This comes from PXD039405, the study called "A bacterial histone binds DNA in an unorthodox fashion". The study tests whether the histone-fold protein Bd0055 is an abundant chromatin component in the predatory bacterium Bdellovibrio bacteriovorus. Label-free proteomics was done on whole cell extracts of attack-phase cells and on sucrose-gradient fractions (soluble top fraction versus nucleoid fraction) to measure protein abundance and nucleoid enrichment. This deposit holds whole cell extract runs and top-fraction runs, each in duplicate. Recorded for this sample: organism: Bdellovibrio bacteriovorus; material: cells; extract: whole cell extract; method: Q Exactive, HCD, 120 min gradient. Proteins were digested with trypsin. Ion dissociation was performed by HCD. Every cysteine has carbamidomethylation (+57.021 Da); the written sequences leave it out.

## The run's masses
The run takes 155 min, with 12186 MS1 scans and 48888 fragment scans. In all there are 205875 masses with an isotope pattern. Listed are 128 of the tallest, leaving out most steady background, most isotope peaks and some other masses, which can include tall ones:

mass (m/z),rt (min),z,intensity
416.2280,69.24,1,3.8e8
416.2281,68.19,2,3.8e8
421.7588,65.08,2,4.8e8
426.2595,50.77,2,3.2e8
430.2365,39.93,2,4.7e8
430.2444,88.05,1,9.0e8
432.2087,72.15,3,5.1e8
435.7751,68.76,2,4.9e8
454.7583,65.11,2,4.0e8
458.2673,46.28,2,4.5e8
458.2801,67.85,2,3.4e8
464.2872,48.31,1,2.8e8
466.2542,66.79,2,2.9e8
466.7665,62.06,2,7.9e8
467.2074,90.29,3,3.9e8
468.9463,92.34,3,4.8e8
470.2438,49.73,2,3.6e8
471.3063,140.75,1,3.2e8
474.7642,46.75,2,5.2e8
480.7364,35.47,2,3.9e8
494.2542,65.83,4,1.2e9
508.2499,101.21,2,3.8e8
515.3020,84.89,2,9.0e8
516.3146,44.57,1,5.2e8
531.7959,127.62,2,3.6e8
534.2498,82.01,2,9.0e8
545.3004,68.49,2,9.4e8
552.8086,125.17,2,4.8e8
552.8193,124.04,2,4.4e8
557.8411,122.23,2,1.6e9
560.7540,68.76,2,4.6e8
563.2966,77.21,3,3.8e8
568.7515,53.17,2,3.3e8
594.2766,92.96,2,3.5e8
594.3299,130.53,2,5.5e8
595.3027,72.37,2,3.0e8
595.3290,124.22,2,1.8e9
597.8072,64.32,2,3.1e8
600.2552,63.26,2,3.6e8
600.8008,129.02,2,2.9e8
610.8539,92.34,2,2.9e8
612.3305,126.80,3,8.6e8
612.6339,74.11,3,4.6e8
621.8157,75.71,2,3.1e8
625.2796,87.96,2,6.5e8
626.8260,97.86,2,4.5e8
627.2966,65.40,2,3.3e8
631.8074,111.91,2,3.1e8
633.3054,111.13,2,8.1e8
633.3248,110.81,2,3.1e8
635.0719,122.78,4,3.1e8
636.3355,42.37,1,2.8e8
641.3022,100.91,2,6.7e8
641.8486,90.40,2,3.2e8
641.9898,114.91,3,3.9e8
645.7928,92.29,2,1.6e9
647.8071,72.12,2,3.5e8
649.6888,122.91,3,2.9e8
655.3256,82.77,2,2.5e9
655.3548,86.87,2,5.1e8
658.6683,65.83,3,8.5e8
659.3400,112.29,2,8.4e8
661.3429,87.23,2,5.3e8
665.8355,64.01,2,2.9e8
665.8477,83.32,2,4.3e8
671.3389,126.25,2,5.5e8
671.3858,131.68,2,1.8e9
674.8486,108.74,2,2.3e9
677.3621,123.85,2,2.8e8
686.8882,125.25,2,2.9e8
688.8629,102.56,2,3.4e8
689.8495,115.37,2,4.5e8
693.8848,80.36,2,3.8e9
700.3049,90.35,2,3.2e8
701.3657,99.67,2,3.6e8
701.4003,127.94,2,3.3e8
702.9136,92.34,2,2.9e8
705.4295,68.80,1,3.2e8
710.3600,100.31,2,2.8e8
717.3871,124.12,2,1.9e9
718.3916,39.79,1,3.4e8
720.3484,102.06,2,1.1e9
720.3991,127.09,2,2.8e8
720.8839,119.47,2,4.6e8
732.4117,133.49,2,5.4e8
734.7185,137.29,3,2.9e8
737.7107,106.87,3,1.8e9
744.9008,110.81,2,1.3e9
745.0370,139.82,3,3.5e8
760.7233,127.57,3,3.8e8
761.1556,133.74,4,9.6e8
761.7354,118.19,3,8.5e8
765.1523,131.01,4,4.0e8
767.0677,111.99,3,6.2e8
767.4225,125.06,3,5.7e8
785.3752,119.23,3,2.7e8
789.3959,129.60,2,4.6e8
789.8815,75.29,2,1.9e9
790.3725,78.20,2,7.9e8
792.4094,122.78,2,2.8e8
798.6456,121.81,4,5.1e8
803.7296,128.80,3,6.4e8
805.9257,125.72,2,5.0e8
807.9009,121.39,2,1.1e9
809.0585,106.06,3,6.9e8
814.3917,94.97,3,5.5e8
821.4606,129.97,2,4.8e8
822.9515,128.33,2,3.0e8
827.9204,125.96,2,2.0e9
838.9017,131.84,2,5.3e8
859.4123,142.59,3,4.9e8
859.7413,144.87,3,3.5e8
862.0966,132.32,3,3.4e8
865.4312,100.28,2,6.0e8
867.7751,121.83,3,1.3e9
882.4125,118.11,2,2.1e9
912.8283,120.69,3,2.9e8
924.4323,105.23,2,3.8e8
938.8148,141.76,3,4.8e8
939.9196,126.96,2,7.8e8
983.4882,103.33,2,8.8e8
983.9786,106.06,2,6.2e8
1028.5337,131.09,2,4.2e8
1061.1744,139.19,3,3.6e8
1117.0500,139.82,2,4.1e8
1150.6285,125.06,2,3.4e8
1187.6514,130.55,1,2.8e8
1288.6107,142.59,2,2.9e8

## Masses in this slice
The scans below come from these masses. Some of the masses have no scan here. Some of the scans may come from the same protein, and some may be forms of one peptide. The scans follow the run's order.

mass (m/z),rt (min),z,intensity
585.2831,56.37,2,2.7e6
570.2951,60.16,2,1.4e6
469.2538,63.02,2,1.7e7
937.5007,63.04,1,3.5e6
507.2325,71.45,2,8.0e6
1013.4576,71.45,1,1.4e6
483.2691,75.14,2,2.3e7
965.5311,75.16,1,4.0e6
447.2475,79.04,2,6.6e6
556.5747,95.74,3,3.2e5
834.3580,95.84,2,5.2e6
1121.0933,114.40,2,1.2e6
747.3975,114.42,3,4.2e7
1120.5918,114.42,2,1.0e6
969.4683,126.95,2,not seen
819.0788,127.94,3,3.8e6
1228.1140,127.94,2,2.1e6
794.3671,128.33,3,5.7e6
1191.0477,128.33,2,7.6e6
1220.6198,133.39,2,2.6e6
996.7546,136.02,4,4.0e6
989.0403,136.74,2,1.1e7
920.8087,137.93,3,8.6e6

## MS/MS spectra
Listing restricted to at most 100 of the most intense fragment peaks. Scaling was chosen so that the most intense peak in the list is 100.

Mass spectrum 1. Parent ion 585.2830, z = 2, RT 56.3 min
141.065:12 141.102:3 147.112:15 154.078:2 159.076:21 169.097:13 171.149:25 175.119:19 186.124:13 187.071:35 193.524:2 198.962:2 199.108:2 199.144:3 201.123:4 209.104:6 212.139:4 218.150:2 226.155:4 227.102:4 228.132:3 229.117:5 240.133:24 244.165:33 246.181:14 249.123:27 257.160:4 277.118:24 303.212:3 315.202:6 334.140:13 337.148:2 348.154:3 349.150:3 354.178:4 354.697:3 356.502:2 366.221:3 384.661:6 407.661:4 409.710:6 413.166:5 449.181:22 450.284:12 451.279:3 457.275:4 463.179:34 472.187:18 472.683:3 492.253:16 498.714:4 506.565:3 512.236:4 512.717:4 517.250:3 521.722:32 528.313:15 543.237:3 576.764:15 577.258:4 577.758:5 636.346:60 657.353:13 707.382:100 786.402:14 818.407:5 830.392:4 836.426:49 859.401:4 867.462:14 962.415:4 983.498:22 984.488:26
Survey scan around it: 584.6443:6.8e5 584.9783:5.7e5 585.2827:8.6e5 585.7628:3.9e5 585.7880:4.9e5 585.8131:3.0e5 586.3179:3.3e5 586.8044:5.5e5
Putative peptide: GEFEAGEFKR (prob. 99%)
Ion assignments:
mz,ion
159.076,a2
175.119,y1
187.071,b2
249.123,int(EF-CO)
277.118,int(EF)
303.212,y2
334.140,b3
348.154,int(FEA)
409.710,y7-H2O(2+)
450.284,y3
463.179,b4
492.253,y8(2+)
576.764,prec-NH3(2+)
636.346,y5
707.382,y6
818.407,y7-H2O
836.426,y7
983.498,y8

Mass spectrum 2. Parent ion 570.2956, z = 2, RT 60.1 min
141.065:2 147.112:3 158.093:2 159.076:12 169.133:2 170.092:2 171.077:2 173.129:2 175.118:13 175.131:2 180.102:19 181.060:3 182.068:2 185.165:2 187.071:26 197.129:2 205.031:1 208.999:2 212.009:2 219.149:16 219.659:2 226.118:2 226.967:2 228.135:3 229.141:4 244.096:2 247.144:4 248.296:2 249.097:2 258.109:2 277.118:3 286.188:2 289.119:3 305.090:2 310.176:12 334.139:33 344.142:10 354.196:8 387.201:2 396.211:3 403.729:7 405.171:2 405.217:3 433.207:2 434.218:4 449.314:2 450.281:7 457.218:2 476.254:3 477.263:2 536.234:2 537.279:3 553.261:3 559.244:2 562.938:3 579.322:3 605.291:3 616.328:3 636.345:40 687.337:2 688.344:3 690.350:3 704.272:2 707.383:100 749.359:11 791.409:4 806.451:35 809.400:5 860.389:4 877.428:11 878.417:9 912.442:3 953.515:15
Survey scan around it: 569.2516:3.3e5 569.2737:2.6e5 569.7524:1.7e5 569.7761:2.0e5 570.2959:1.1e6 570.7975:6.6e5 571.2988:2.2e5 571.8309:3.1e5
Putative peptide: GEFVAGEFKR (prob. 99%)
Ion assignments:
mz,ion
158.093,y1-NH3
159.076,a2
175.118,y1
187.071,b2
219.149,int(FV-CO)
228.135,int(VAG)
247.144,int(FV)
258.109,int(AGE)
277.118,int(EF)
286.188,y2-NH3
334.139,b3
354.196,y6(2+)
403.729,y7(2+)
433.207,b4
450.281,y3
477.263,y8(2+)
579.322,y4
636.345,y5
690.350,y6-NH3
707.383,y6
806.451,y7
953.515,y8

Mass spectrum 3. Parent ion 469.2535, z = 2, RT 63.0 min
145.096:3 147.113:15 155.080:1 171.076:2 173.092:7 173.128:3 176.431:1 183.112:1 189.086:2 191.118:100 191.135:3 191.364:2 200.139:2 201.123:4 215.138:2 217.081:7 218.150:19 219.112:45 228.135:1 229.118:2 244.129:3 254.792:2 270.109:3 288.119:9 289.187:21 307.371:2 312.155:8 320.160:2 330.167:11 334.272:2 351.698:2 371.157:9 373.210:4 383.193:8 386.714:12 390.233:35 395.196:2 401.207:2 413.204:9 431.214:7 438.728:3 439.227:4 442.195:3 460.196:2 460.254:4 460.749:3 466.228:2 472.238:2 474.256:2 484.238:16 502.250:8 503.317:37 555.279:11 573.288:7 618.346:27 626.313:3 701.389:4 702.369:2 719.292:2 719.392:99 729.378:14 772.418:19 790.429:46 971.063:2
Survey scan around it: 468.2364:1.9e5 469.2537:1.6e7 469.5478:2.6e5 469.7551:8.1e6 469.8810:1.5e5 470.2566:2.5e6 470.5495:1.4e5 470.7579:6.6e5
Putative peptide: FATDITAAK (prob. 99%)
Ion assignments:
mz,ion
145.096,int(AT-CO)
147.113,y1
155.080,int(AT-H2O)
173.092,int(AT)
189.086,int(TD-CO)
191.118,a2
200.139,y2-H2O
201.123,y2-NH3
215.138,int(IT)
217.081,int(TD)
218.150,y2
219.112,b2
229.118,int(DI)
244.129,int(TAA)
270.109,int(ATD-H2O)
288.119,int(ATD)
289.187,y3
312.155,int(TDI-H2O)
320.160,b3
330.167,int(TDI)
373.210,y4-NH3
386.714,y8-H2O(2+)
390.233,y4
431.214,int(TDIT)
503.317,y5
618.346,y6
702.369,y7-NH3
719.392,y7
772.418,y8-H2O
790.429,y8

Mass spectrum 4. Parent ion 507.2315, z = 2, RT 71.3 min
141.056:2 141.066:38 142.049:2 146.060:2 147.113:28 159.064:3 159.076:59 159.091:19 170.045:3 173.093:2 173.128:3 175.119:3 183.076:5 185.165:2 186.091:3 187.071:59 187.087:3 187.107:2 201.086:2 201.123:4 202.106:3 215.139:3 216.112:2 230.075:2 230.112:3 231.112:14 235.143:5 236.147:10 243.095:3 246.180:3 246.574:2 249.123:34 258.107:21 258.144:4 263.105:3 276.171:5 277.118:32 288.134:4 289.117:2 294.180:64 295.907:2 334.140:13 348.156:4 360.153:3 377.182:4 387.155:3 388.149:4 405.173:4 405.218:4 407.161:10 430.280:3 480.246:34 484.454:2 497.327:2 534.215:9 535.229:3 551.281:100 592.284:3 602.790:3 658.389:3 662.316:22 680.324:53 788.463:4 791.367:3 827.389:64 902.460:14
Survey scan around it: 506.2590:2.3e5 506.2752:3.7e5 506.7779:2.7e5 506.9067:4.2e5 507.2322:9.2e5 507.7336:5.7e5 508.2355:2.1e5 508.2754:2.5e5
Against scan 1, the neutral mass is about 156.10 Da lighter. Shared peaks include that scan's b2 and b3. Shifted by that mass: scan 1's y2 to 147.113 (y1 here), y3 to 294.180 (y2 here), y5 to 480.246 (y4 here), y6 to 551.281 (y5 here), y7 to 680.324 (y6 here).
Putative peptide: GEFEAGEFK (prob. 99%)
Ion assignments:
mz,ion
147.113,y1
159.076,a2
173.093,int(EA-CO)
183.076,int(EA-H2O)
187.071,b2
201.086,int(EA)
249.123,int(EF-CO)
258.107,int(EAG)
276.171,y2-H2O
277.118,int(EF)
294.180,y2
334.140,b3
348.156,int(FEA)
480.246,y4
534.215,b5
551.281,y5
662.316,y6-H2O
680.324,y6
827.389,y7

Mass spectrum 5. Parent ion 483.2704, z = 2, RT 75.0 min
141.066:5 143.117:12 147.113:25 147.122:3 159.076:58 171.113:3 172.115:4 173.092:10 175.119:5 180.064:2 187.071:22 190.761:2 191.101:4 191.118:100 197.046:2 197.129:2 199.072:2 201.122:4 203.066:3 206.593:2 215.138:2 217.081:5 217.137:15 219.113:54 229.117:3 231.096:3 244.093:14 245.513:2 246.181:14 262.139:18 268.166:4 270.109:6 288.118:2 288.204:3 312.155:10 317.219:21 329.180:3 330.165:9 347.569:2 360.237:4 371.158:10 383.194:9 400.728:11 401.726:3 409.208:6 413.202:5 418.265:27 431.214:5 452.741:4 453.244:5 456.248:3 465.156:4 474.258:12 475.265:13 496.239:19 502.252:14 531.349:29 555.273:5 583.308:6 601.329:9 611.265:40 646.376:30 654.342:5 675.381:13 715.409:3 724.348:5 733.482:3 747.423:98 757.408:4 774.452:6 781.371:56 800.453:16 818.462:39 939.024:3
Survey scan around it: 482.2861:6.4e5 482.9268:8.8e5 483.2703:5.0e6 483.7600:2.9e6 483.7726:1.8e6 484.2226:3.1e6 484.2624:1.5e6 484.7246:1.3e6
Putative peptide: FATDITAVK (prob. 99%)
Ion assignments:
mz,ion
143.117,int(AV-CO)
147.113,y1
171.113,int(AV)
173.092,int(AT)
191.118,a2
197.129,int(IT-H2O)
199.072,int(TD-H2O)
201.122,y4-NH3(2+)
215.138,int(IT)
217.081,int(TD)
219.113,b2
229.117,int(DI)
246.181,y2
270.109,int(ATD-H2O)
288.118,int(ATD)
312.155,int(TDI-H2O)
317.219,y3
330.165,int(TDI)
400.728,y8-H2O(2+)
418.265,y4
431.214,int(TDIT)
474.258,prec-H2O(2+)
531.349,y5
646.376,y6
747.423,y7
800.453,y8-H2O
818.462,y8
Another precursor seems to contribute: DAGIDSFDK, 2+, precursor 484.22. Ions: b2 187.071, b3 244.093, y2 262.139, y3 409.208, y4 496.239, y5 611.265, y6 724.348, y7 781.371

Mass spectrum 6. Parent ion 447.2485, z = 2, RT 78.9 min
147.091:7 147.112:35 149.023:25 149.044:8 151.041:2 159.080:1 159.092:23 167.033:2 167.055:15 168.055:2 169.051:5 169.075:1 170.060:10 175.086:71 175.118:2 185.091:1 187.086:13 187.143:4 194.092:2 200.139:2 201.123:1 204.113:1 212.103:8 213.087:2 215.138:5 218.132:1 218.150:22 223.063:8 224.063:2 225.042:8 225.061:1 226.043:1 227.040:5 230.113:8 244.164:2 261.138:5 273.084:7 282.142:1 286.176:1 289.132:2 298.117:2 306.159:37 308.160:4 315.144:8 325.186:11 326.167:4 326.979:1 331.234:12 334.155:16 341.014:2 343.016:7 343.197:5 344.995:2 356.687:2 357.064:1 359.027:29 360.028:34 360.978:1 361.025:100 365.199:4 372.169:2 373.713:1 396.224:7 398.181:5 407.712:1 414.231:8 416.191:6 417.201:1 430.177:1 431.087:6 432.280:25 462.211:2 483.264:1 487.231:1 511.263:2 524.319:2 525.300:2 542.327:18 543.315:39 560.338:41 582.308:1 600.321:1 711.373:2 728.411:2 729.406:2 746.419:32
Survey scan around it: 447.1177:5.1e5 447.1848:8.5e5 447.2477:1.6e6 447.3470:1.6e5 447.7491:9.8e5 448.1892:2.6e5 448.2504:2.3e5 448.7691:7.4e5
Putative peptide: FWQTLAK (prob. 99%)
Ion assignments:
mz,ion
147.112,y1
159.092,imm. W
200.139,y2-H2O
201.123,y2-NH3
218.150,y2
286.176,int(TLA)
306.159,a2
325.186,int(QTL-H2O)
331.234,y3
334.155,b2
343.197,int(QTL)
365.199,y6-NH3(2+)
373.713,y6(2+)
398.181,int(WQT-H2O)
414.231,int(QTLA)
416.191,int(WQT)
432.280,y4
462.211,b3
542.327,y5-H2O
543.315,y5-NH3
560.338,y5
728.411,y6-H2O
746.419,y6

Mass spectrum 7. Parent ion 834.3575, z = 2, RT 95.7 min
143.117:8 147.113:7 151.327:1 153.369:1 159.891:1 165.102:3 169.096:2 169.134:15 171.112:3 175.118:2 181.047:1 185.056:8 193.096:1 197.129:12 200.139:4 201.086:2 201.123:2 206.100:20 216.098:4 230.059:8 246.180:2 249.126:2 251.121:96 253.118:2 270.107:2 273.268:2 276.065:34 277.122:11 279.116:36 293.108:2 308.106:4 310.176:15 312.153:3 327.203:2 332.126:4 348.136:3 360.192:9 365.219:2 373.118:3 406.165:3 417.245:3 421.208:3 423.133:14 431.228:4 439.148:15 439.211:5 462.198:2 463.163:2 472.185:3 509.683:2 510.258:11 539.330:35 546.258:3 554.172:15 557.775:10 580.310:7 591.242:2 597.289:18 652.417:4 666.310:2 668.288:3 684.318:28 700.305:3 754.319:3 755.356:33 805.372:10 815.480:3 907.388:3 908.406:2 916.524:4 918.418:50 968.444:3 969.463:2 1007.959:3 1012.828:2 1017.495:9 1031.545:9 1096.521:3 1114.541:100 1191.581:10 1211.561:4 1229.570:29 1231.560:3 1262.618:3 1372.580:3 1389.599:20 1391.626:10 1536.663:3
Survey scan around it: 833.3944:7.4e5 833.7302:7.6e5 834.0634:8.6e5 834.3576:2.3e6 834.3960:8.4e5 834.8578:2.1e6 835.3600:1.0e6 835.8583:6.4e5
Putative peptide: MFCDPVYASSAEYK (prob. 99%)
Ion assignments:
mz,ion
147.113,y1
169.134,int(PV-CO)
197.129,int(PV)
201.086,int(AE)
251.121,a2
276.065,int(CD)
279.116,b2
308.106,int(FC)
310.176,y2
312.153,int(DPV)
360.192,int(PVY)
373.118,int(CDP)
421.208,y3-H2O
423.133,int(FCD)
431.228,int(PVYA)
439.148,b3
439.211,y3
472.185,int(CDPV)
510.258,y4
554.172,b4
557.775,y10(2+)
597.289,y5
666.310,y6-H2O
684.318,y6
755.356,y7
918.418,y8
1017.495,y9
1096.521,y10-H2O
1114.541,y10
1211.561,y11-H2O
1229.570,y11
1372.580,y12-NH3
1389.599,y12
1536.663,y13

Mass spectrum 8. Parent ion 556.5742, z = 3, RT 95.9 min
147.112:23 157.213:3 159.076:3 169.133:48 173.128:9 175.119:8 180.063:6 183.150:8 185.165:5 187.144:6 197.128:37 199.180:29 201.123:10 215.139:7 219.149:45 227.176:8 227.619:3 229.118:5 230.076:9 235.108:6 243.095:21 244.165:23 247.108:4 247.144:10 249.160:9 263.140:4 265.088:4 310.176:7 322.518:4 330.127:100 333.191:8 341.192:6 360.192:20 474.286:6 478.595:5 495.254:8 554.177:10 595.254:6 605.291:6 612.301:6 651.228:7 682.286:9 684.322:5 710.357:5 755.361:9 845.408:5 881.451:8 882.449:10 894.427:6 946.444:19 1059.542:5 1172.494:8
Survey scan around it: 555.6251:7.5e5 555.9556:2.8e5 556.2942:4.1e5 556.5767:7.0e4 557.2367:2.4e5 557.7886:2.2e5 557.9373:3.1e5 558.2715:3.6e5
The same neutral mass as scan 7, at another charge and at about the same time. The peaks in common include that scan's b4, y1, y2, y6 and y7.
Putative peptide: MFCDPVYASSAEYK (prob. 90%)
Ion assignments:
mz,ion
147.112,y1
310.176,y2
554.177,b4
651.228,b5
684.322,y6
755.361,y7

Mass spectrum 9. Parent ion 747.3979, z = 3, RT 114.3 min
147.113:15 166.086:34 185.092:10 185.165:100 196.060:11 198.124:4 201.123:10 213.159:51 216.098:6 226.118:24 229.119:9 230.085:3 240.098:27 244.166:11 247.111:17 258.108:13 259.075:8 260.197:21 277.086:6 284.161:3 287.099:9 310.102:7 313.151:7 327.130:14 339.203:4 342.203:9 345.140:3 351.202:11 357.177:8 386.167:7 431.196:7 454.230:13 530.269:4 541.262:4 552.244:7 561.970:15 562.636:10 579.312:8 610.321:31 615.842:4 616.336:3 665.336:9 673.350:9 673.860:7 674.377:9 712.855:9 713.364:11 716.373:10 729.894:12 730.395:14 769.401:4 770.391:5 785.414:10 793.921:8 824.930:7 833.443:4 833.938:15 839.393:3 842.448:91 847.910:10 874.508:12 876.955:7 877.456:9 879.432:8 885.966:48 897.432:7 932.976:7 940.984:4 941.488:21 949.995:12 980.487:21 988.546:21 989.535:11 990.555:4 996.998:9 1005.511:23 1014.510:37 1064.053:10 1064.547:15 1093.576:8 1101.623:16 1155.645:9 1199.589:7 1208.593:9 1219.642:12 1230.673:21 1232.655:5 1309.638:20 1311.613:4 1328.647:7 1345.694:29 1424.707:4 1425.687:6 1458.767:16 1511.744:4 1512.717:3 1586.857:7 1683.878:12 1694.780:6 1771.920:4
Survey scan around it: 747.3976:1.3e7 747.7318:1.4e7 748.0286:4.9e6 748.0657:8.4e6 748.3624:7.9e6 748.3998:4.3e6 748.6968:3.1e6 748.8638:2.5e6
Putative peptide: IVEQSPQLDELNSLREEIK (prob. 99%)
Ion assignments:
mz,ion
147.113,y1
185.092,int(SP)
185.165,a2
198.124,int(PQ-CO)
201.123,int(SL)
213.159,b2
216.098,int(QS)
226.118,int(PQ)
229.119,int(VE)
240.098,int(EQ-H2O)
258.108,int(EQ)
260.197,y2
313.151,int(QSP)
327.130,int(EQS-H2O)
339.203,int(PQL)
342.203,b3
345.140,int(EQS)
357.177,int(VEQ)
454.230,int(PQLD)
615.842,y10(2+)
673.350,y11(2+)
674.377,y5
729.894,y12(2+)
730.395,y12(2+) M+1
785.414,y13-NH3(2+)
793.921,y13(2+)
833.443,y14-H2O(2+)
833.938,y14-NH3(2+)
842.448,y14(2+)
874.508,y7
876.955,y15-H2O(2+)
877.456,y15-NH3(2+)
885.966,y15(2+)
940.984,y16-H2O(2+)
941.488,y16-NH3(2+)
949.995,y16(2+)
988.546,y8
1005.511,y17-H2O(2+)
1014.510,y17(2+)
1064.053,y18(2+)
1064.547,y18(2+) M+1
1101.623,y9
1230.673,y10
1328.647,y11-NH3
1345.694,y11
1458.767,y12
1586.857,y13
1683.878,y14

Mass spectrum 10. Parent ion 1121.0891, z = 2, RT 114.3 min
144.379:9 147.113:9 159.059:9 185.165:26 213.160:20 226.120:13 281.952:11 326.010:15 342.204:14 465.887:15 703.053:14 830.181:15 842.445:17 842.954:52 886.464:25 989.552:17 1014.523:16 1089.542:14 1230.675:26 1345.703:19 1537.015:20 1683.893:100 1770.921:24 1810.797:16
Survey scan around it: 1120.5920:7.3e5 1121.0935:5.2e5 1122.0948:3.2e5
Putative peptide: IVEQSPQLDELNSLREEIK isolated at M+1 (prob. 90%)
Ion assignments:
mz,ion
147.113,y1
185.165,a2
213.160,b2
226.120,int(PQ)
342.204,b3
842.445,y14(2+)
842.954,y14(2+) M+1
1014.523,y17(2+)
1230.675,y10
1345.703,y11
1683.893,y14
1770.921,y15

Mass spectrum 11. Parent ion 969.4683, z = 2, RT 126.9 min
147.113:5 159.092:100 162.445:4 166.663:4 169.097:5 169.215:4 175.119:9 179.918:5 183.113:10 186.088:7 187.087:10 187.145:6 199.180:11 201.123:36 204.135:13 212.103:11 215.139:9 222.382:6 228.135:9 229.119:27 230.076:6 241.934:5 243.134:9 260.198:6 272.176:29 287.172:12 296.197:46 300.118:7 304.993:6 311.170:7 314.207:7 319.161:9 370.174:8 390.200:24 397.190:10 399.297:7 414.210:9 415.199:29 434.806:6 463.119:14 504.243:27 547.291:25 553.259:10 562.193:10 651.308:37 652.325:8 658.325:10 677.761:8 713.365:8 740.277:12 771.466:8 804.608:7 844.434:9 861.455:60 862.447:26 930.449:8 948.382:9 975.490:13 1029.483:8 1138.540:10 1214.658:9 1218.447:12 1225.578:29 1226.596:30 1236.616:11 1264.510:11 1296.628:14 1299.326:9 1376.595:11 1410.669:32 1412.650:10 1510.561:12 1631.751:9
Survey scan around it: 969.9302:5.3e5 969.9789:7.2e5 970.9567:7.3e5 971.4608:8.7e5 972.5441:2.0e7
Putative peptide: EVWINASYNPIFNADGK (prob. 90%)
Ion assignments:
mz,ion
147.113,y1
159.092,imm. W
186.088,int(NA)
201.123,a2
204.135,y2
212.103,int(NP)
228.135,int(IN)
229.119,b2
319.161,y3
390.200,y4
397.190,b3-H2O
415.199,b3
504.243,y5
651.308,y6
658.325,int(PIFNAD)
713.365,b6
861.455,y8
975.490,y9
1225.578,y11
1296.628,y12
1410.669,y13

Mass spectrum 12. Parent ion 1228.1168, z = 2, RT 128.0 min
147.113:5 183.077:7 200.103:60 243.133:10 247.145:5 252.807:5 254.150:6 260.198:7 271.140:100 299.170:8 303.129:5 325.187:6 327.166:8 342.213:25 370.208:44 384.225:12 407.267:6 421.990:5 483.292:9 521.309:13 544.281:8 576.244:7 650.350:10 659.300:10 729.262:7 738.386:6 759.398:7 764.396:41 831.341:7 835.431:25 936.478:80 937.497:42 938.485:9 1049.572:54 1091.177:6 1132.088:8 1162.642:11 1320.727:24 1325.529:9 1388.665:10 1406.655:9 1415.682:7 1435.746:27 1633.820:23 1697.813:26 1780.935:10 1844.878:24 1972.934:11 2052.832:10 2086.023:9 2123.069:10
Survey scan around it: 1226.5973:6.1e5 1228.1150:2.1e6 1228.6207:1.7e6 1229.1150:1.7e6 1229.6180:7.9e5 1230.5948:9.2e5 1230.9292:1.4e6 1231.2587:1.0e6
Putative peptide: AQAVIEFNM[+15.9949]DGTIITANENFLK (prob. 99%)
Ion assignments:
mz,ion
147.113,y1
183.077,b2-NH3
200.103,b2
243.133,int(IE)
260.198,y2
271.140,b3
299.170,int(QAV)
342.213,a4
370.208,b4
407.267,y3
483.292,b5
521.309,y4
650.350,y5
759.398,b7
764.396,y6
835.431,y7
936.478,y8
1049.572,y9
1162.642,y10
1320.727,y12
1388.665,b13-H2O
1406.655,b13
1435.746,y13
1972.934,y17
2086.023,y18

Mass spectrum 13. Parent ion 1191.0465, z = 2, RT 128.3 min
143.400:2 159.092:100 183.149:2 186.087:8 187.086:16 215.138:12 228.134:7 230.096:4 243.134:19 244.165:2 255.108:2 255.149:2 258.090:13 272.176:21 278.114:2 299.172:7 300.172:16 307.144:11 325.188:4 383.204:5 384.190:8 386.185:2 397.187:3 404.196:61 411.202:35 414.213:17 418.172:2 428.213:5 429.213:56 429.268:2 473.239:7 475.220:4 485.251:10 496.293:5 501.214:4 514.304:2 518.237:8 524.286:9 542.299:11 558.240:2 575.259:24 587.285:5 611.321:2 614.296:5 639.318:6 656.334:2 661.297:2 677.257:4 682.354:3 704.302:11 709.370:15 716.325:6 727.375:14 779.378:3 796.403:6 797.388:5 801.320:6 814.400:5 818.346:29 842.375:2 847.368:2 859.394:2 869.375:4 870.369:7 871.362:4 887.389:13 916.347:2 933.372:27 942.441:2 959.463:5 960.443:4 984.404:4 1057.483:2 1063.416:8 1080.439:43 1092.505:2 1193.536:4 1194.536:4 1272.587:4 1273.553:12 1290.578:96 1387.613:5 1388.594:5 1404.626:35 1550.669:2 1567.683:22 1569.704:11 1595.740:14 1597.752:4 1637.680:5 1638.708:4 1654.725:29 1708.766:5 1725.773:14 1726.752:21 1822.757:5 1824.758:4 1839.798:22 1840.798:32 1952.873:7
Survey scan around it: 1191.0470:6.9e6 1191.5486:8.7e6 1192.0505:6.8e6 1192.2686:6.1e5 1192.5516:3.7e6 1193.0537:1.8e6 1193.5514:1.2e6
Putative peptide: EIWINASYNPIFDNEGNPCK (prob. 99%)
Ion assignments:
mz,ion
159.092,imm. W
186.087,int(NA)
215.138,a2
228.134,int(IN)
230.096,int(PC-CO)
243.134,b2
258.090,int(PC)
272.176,int(IW-CO)
278.114,int(YN)
299.172,int(INA)
300.172,int(IW)
307.144,y2
325.188,int(NPI)
386.185,y3-H2O
404.196,y3
411.202,b3-H2O
414.213,int(WIN)
429.213,b3
473.239,int(PIFD)
485.251,int(WINA)
501.214,y4-NH3
514.304,a4
518.237,y4
524.286,b4-H2O
542.299,b4
558.240,y5-NH3
575.259,y5
587.285,int(PIFDN)
639.318,b5-NH3
656.334,b5
704.302,y6
709.370,b6-H2O
716.325,int(PIFDNE)
727.375,b6
796.403,b7-H2O
797.388,b7-NH3
801.320,y7-NH3
814.400,b7
818.346,y7
916.347,y8-NH3
933.372,y8
959.463,b8-H2O
960.443,b8-NH3
1063.416,y9-NH3
1080.439,y9
1193.536,y10
1194.536,y10 M+1
1273.553,y11-NH3
1290.578,y11
1404.626,y12
1550.669,y13-NH3
1567.683,y13
1637.680,y14-NH3
1654.725,y14
1725.773,y15
1822.757,y16-NH3
1839.798,y16
1840.798,y16 M+1
1952.873,y17

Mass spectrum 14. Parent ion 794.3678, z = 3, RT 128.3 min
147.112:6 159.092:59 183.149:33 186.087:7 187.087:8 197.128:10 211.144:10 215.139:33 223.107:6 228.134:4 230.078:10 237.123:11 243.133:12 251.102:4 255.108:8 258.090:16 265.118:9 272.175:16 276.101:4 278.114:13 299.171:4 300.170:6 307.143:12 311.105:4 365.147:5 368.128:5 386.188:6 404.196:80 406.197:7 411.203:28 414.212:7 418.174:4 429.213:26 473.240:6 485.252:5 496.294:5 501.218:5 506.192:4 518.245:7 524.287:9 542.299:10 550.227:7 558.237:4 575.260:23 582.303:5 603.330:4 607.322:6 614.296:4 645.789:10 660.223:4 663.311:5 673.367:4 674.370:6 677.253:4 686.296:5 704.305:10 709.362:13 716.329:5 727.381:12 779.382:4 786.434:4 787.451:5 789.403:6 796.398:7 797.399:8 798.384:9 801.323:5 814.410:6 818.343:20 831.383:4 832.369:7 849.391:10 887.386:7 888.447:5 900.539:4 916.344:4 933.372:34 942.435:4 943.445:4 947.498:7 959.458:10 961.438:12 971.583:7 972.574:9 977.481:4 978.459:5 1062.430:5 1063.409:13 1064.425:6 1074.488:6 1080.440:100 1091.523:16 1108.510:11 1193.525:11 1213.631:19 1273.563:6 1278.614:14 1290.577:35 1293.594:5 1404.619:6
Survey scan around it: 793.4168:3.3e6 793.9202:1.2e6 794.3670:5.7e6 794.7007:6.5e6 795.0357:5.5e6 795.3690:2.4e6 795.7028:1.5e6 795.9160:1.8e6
The same neutral mass as scan 13, in a different charge state and at about the same time. Shared peaks include scan 13's y5, y6, y7, y8, y9, y10, y11 and y12.
Putative peptide: EIWINASYNPIFDNEGNPCK (prob. 99%)
Ion assignments:
mz,ion
147.112,y1
159.092,imm. W
183.149,int(PI-CO)
186.087,int(NA)
211.144,int(PI)
215.139,a2
223.107,int(SY-CO)
228.134,int(IN)
230.078,int(DN)
243.133,b2
251.102,int(SY)
258.090,int(PC)
272.175,int(IW-CO)
278.114,int(YN)
299.171,int(INA)
300.170,int(IW)
307.143,y2
365.147,int(SYN)
386.188,y3-H2O
404.196,y3
411.203,b3-H2O
414.212,int(WIN)
429.213,b3
473.240,int(PIFD)
485.252,int(WINA)
501.218,y4-NH3
506.192,int(FDNE)
524.287,b4-H2O
542.299,b4
558.237,y5-NH3
575.260,y5
645.789,y11(2+)
686.296,y6-H2O
704.305,y6
709.362,b6-H2O
716.329,int(PIFDNE)
727.381,b6
796.398,b7-H2O
801.323,y7-NH3
814.410,b7
818.343,y7
916.344,y8-NH3
933.372,y8
959.458,b8-H2O
977.481,b8
1062.430,y9-H2O
1063.409,y9-NH3
1074.488,b9-NH3
1080.440,y9
1091.523,b9
1193.525,y10
1290.577,y11
1404.619,y12

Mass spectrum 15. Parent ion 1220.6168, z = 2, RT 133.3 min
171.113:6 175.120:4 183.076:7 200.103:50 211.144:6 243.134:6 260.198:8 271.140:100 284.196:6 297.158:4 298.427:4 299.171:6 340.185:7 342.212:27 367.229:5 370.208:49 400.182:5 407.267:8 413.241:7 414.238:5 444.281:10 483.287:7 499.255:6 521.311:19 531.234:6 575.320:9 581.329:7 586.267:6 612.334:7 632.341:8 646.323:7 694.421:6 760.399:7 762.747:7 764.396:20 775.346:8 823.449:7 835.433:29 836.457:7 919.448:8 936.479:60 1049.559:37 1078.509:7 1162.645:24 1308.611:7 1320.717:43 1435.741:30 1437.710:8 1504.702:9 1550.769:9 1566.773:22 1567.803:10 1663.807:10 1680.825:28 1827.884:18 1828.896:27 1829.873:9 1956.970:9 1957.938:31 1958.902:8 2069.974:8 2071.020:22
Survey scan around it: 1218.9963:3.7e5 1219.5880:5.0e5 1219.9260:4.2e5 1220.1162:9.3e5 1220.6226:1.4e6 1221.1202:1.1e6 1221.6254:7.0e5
Putative peptide: AQAVIEFNMDGTIITANENFLK isolated at M+1 (prob. 99%)
Ion assignments:
mz,ion
171.113,int(AV)
183.076,b2-NH3
200.103,b2
243.134,int(IE)
260.198,y2
271.140,b3
284.196,int(AVI)
299.171,int(QAV)
342.212,a4
370.208,b4
407.267,y3
413.241,int(AVIE)
483.287,b5
521.311,y4
612.334,b6
632.341,y11(2+)
764.396,y6
835.433,y7
919.448,y8-NH3
936.479,y8
1049.559,y9
1162.645,y10
1320.717,y12
1435.741,y13
1566.773,y14
1663.807,y15-NH3
1680.825,y15
1827.884,y16
1828.896,y16 M+1
1956.970,y17

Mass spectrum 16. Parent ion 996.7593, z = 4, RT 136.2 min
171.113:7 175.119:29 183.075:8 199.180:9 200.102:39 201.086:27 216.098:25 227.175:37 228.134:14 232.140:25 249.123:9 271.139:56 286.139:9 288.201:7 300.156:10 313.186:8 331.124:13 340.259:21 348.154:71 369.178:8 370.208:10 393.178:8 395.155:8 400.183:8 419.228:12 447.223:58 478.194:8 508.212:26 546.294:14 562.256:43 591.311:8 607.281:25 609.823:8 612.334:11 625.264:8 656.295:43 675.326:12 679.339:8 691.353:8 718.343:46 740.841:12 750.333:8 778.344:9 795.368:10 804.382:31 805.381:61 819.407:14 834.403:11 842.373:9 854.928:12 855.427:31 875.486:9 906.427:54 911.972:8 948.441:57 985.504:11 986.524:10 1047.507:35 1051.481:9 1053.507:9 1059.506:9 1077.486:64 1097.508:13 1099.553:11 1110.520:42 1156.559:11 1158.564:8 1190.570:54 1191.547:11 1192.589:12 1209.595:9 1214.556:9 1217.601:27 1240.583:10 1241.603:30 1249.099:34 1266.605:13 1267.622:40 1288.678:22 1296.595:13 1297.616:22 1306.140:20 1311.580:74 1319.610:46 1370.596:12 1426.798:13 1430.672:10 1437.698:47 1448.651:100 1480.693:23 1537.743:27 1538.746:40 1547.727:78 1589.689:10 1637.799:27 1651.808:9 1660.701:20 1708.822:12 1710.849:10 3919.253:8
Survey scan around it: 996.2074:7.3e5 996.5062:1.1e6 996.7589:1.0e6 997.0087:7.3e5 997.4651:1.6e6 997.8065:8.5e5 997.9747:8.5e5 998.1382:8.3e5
Putative peptide: AQAVIEFNLDGTILNANDNFLATVGYGLGDIQGQHHR isolated at M+2 (prob. 85%)
Ion assignments:
mz,ion
175.119,y1
183.075,b2-NH3
200.102,b2
228.134,int(GLG)
271.139,b3
286.139,int(LDG)
370.208,b4
400.183,int(NLDG)
612.334,b6
819.407,y15(2+)
854.928,y16(2+)
855.427,b8-H2O
986.524,b9
1047.507,y9
1156.559,y21(2+)
1158.564,b11
1217.601,y11
1240.583,y23-NH3(2+)
1241.603,b12-H2O
1249.099,y23(2+)
1437.698,y13
1637.799,y15

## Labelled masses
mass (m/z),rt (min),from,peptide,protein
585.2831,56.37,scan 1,GEFEAGEFKR,mcpA
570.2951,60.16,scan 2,GEFVAGEFKR,mcpA
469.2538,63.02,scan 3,FATDITAAK,mcpA
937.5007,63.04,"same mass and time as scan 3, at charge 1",FATDITAAK,mcpA
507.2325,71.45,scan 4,GEFEAGEFK,mcpA
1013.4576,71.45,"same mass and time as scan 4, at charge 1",GEFEAGEFK,mcpA
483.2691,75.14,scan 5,FATDITAVK,mcpA
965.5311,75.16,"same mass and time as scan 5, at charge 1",FATDITAVK,mcpA
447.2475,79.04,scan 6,FWQTLAK,mcpA
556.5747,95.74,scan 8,MFCDPVYASSAEYK,mcpA
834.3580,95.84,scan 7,MFCDPVYASSAEYK,mcpA
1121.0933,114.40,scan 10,IVEQSPQLDELNSLREEIK isolated at M+1,mcpA
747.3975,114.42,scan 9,IVEQSPQLDELNSLREEIK,mcpA
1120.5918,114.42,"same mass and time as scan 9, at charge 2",IVEQSPQLDELNSLREEIK,mcpA
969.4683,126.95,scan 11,EVWINASYNPIFNADGK,mcpA
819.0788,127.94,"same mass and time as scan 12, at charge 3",AQAVIEFNM[+15.9949]DGTIITANENFLK,mcpA
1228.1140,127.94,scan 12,AQAVIEFNM[+15.9949]DGTIITANENFLK,mcpA
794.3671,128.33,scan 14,EIWINASYNPIFDNEGNPCK,mcpA
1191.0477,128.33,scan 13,EIWINASYNPIFDNEGNPCK,mcpA
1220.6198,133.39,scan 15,AQAVIEFNMDGTIITANENFLK isolated at M+1,mcpA
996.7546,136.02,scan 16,AQAVIEFNLDGTILNANDNFLATVGYGLGDIQGQHHR isolated at M+2,mcpA
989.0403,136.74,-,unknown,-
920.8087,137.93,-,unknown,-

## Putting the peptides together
- Scans 1, 2, 3, 4, 5, 6, 7, 8, 9, 10, 11, 12, 13, 14, 15 and 16: 12 peptides of Methyl-accepting chemotaxis protein (mcpA, Q6MJE7). These scans cover residues 31-49, 106-122, 129-148, 152-160, 176-226, 235-244, 251-267, 274-282 and 298-319 of its 716 residues.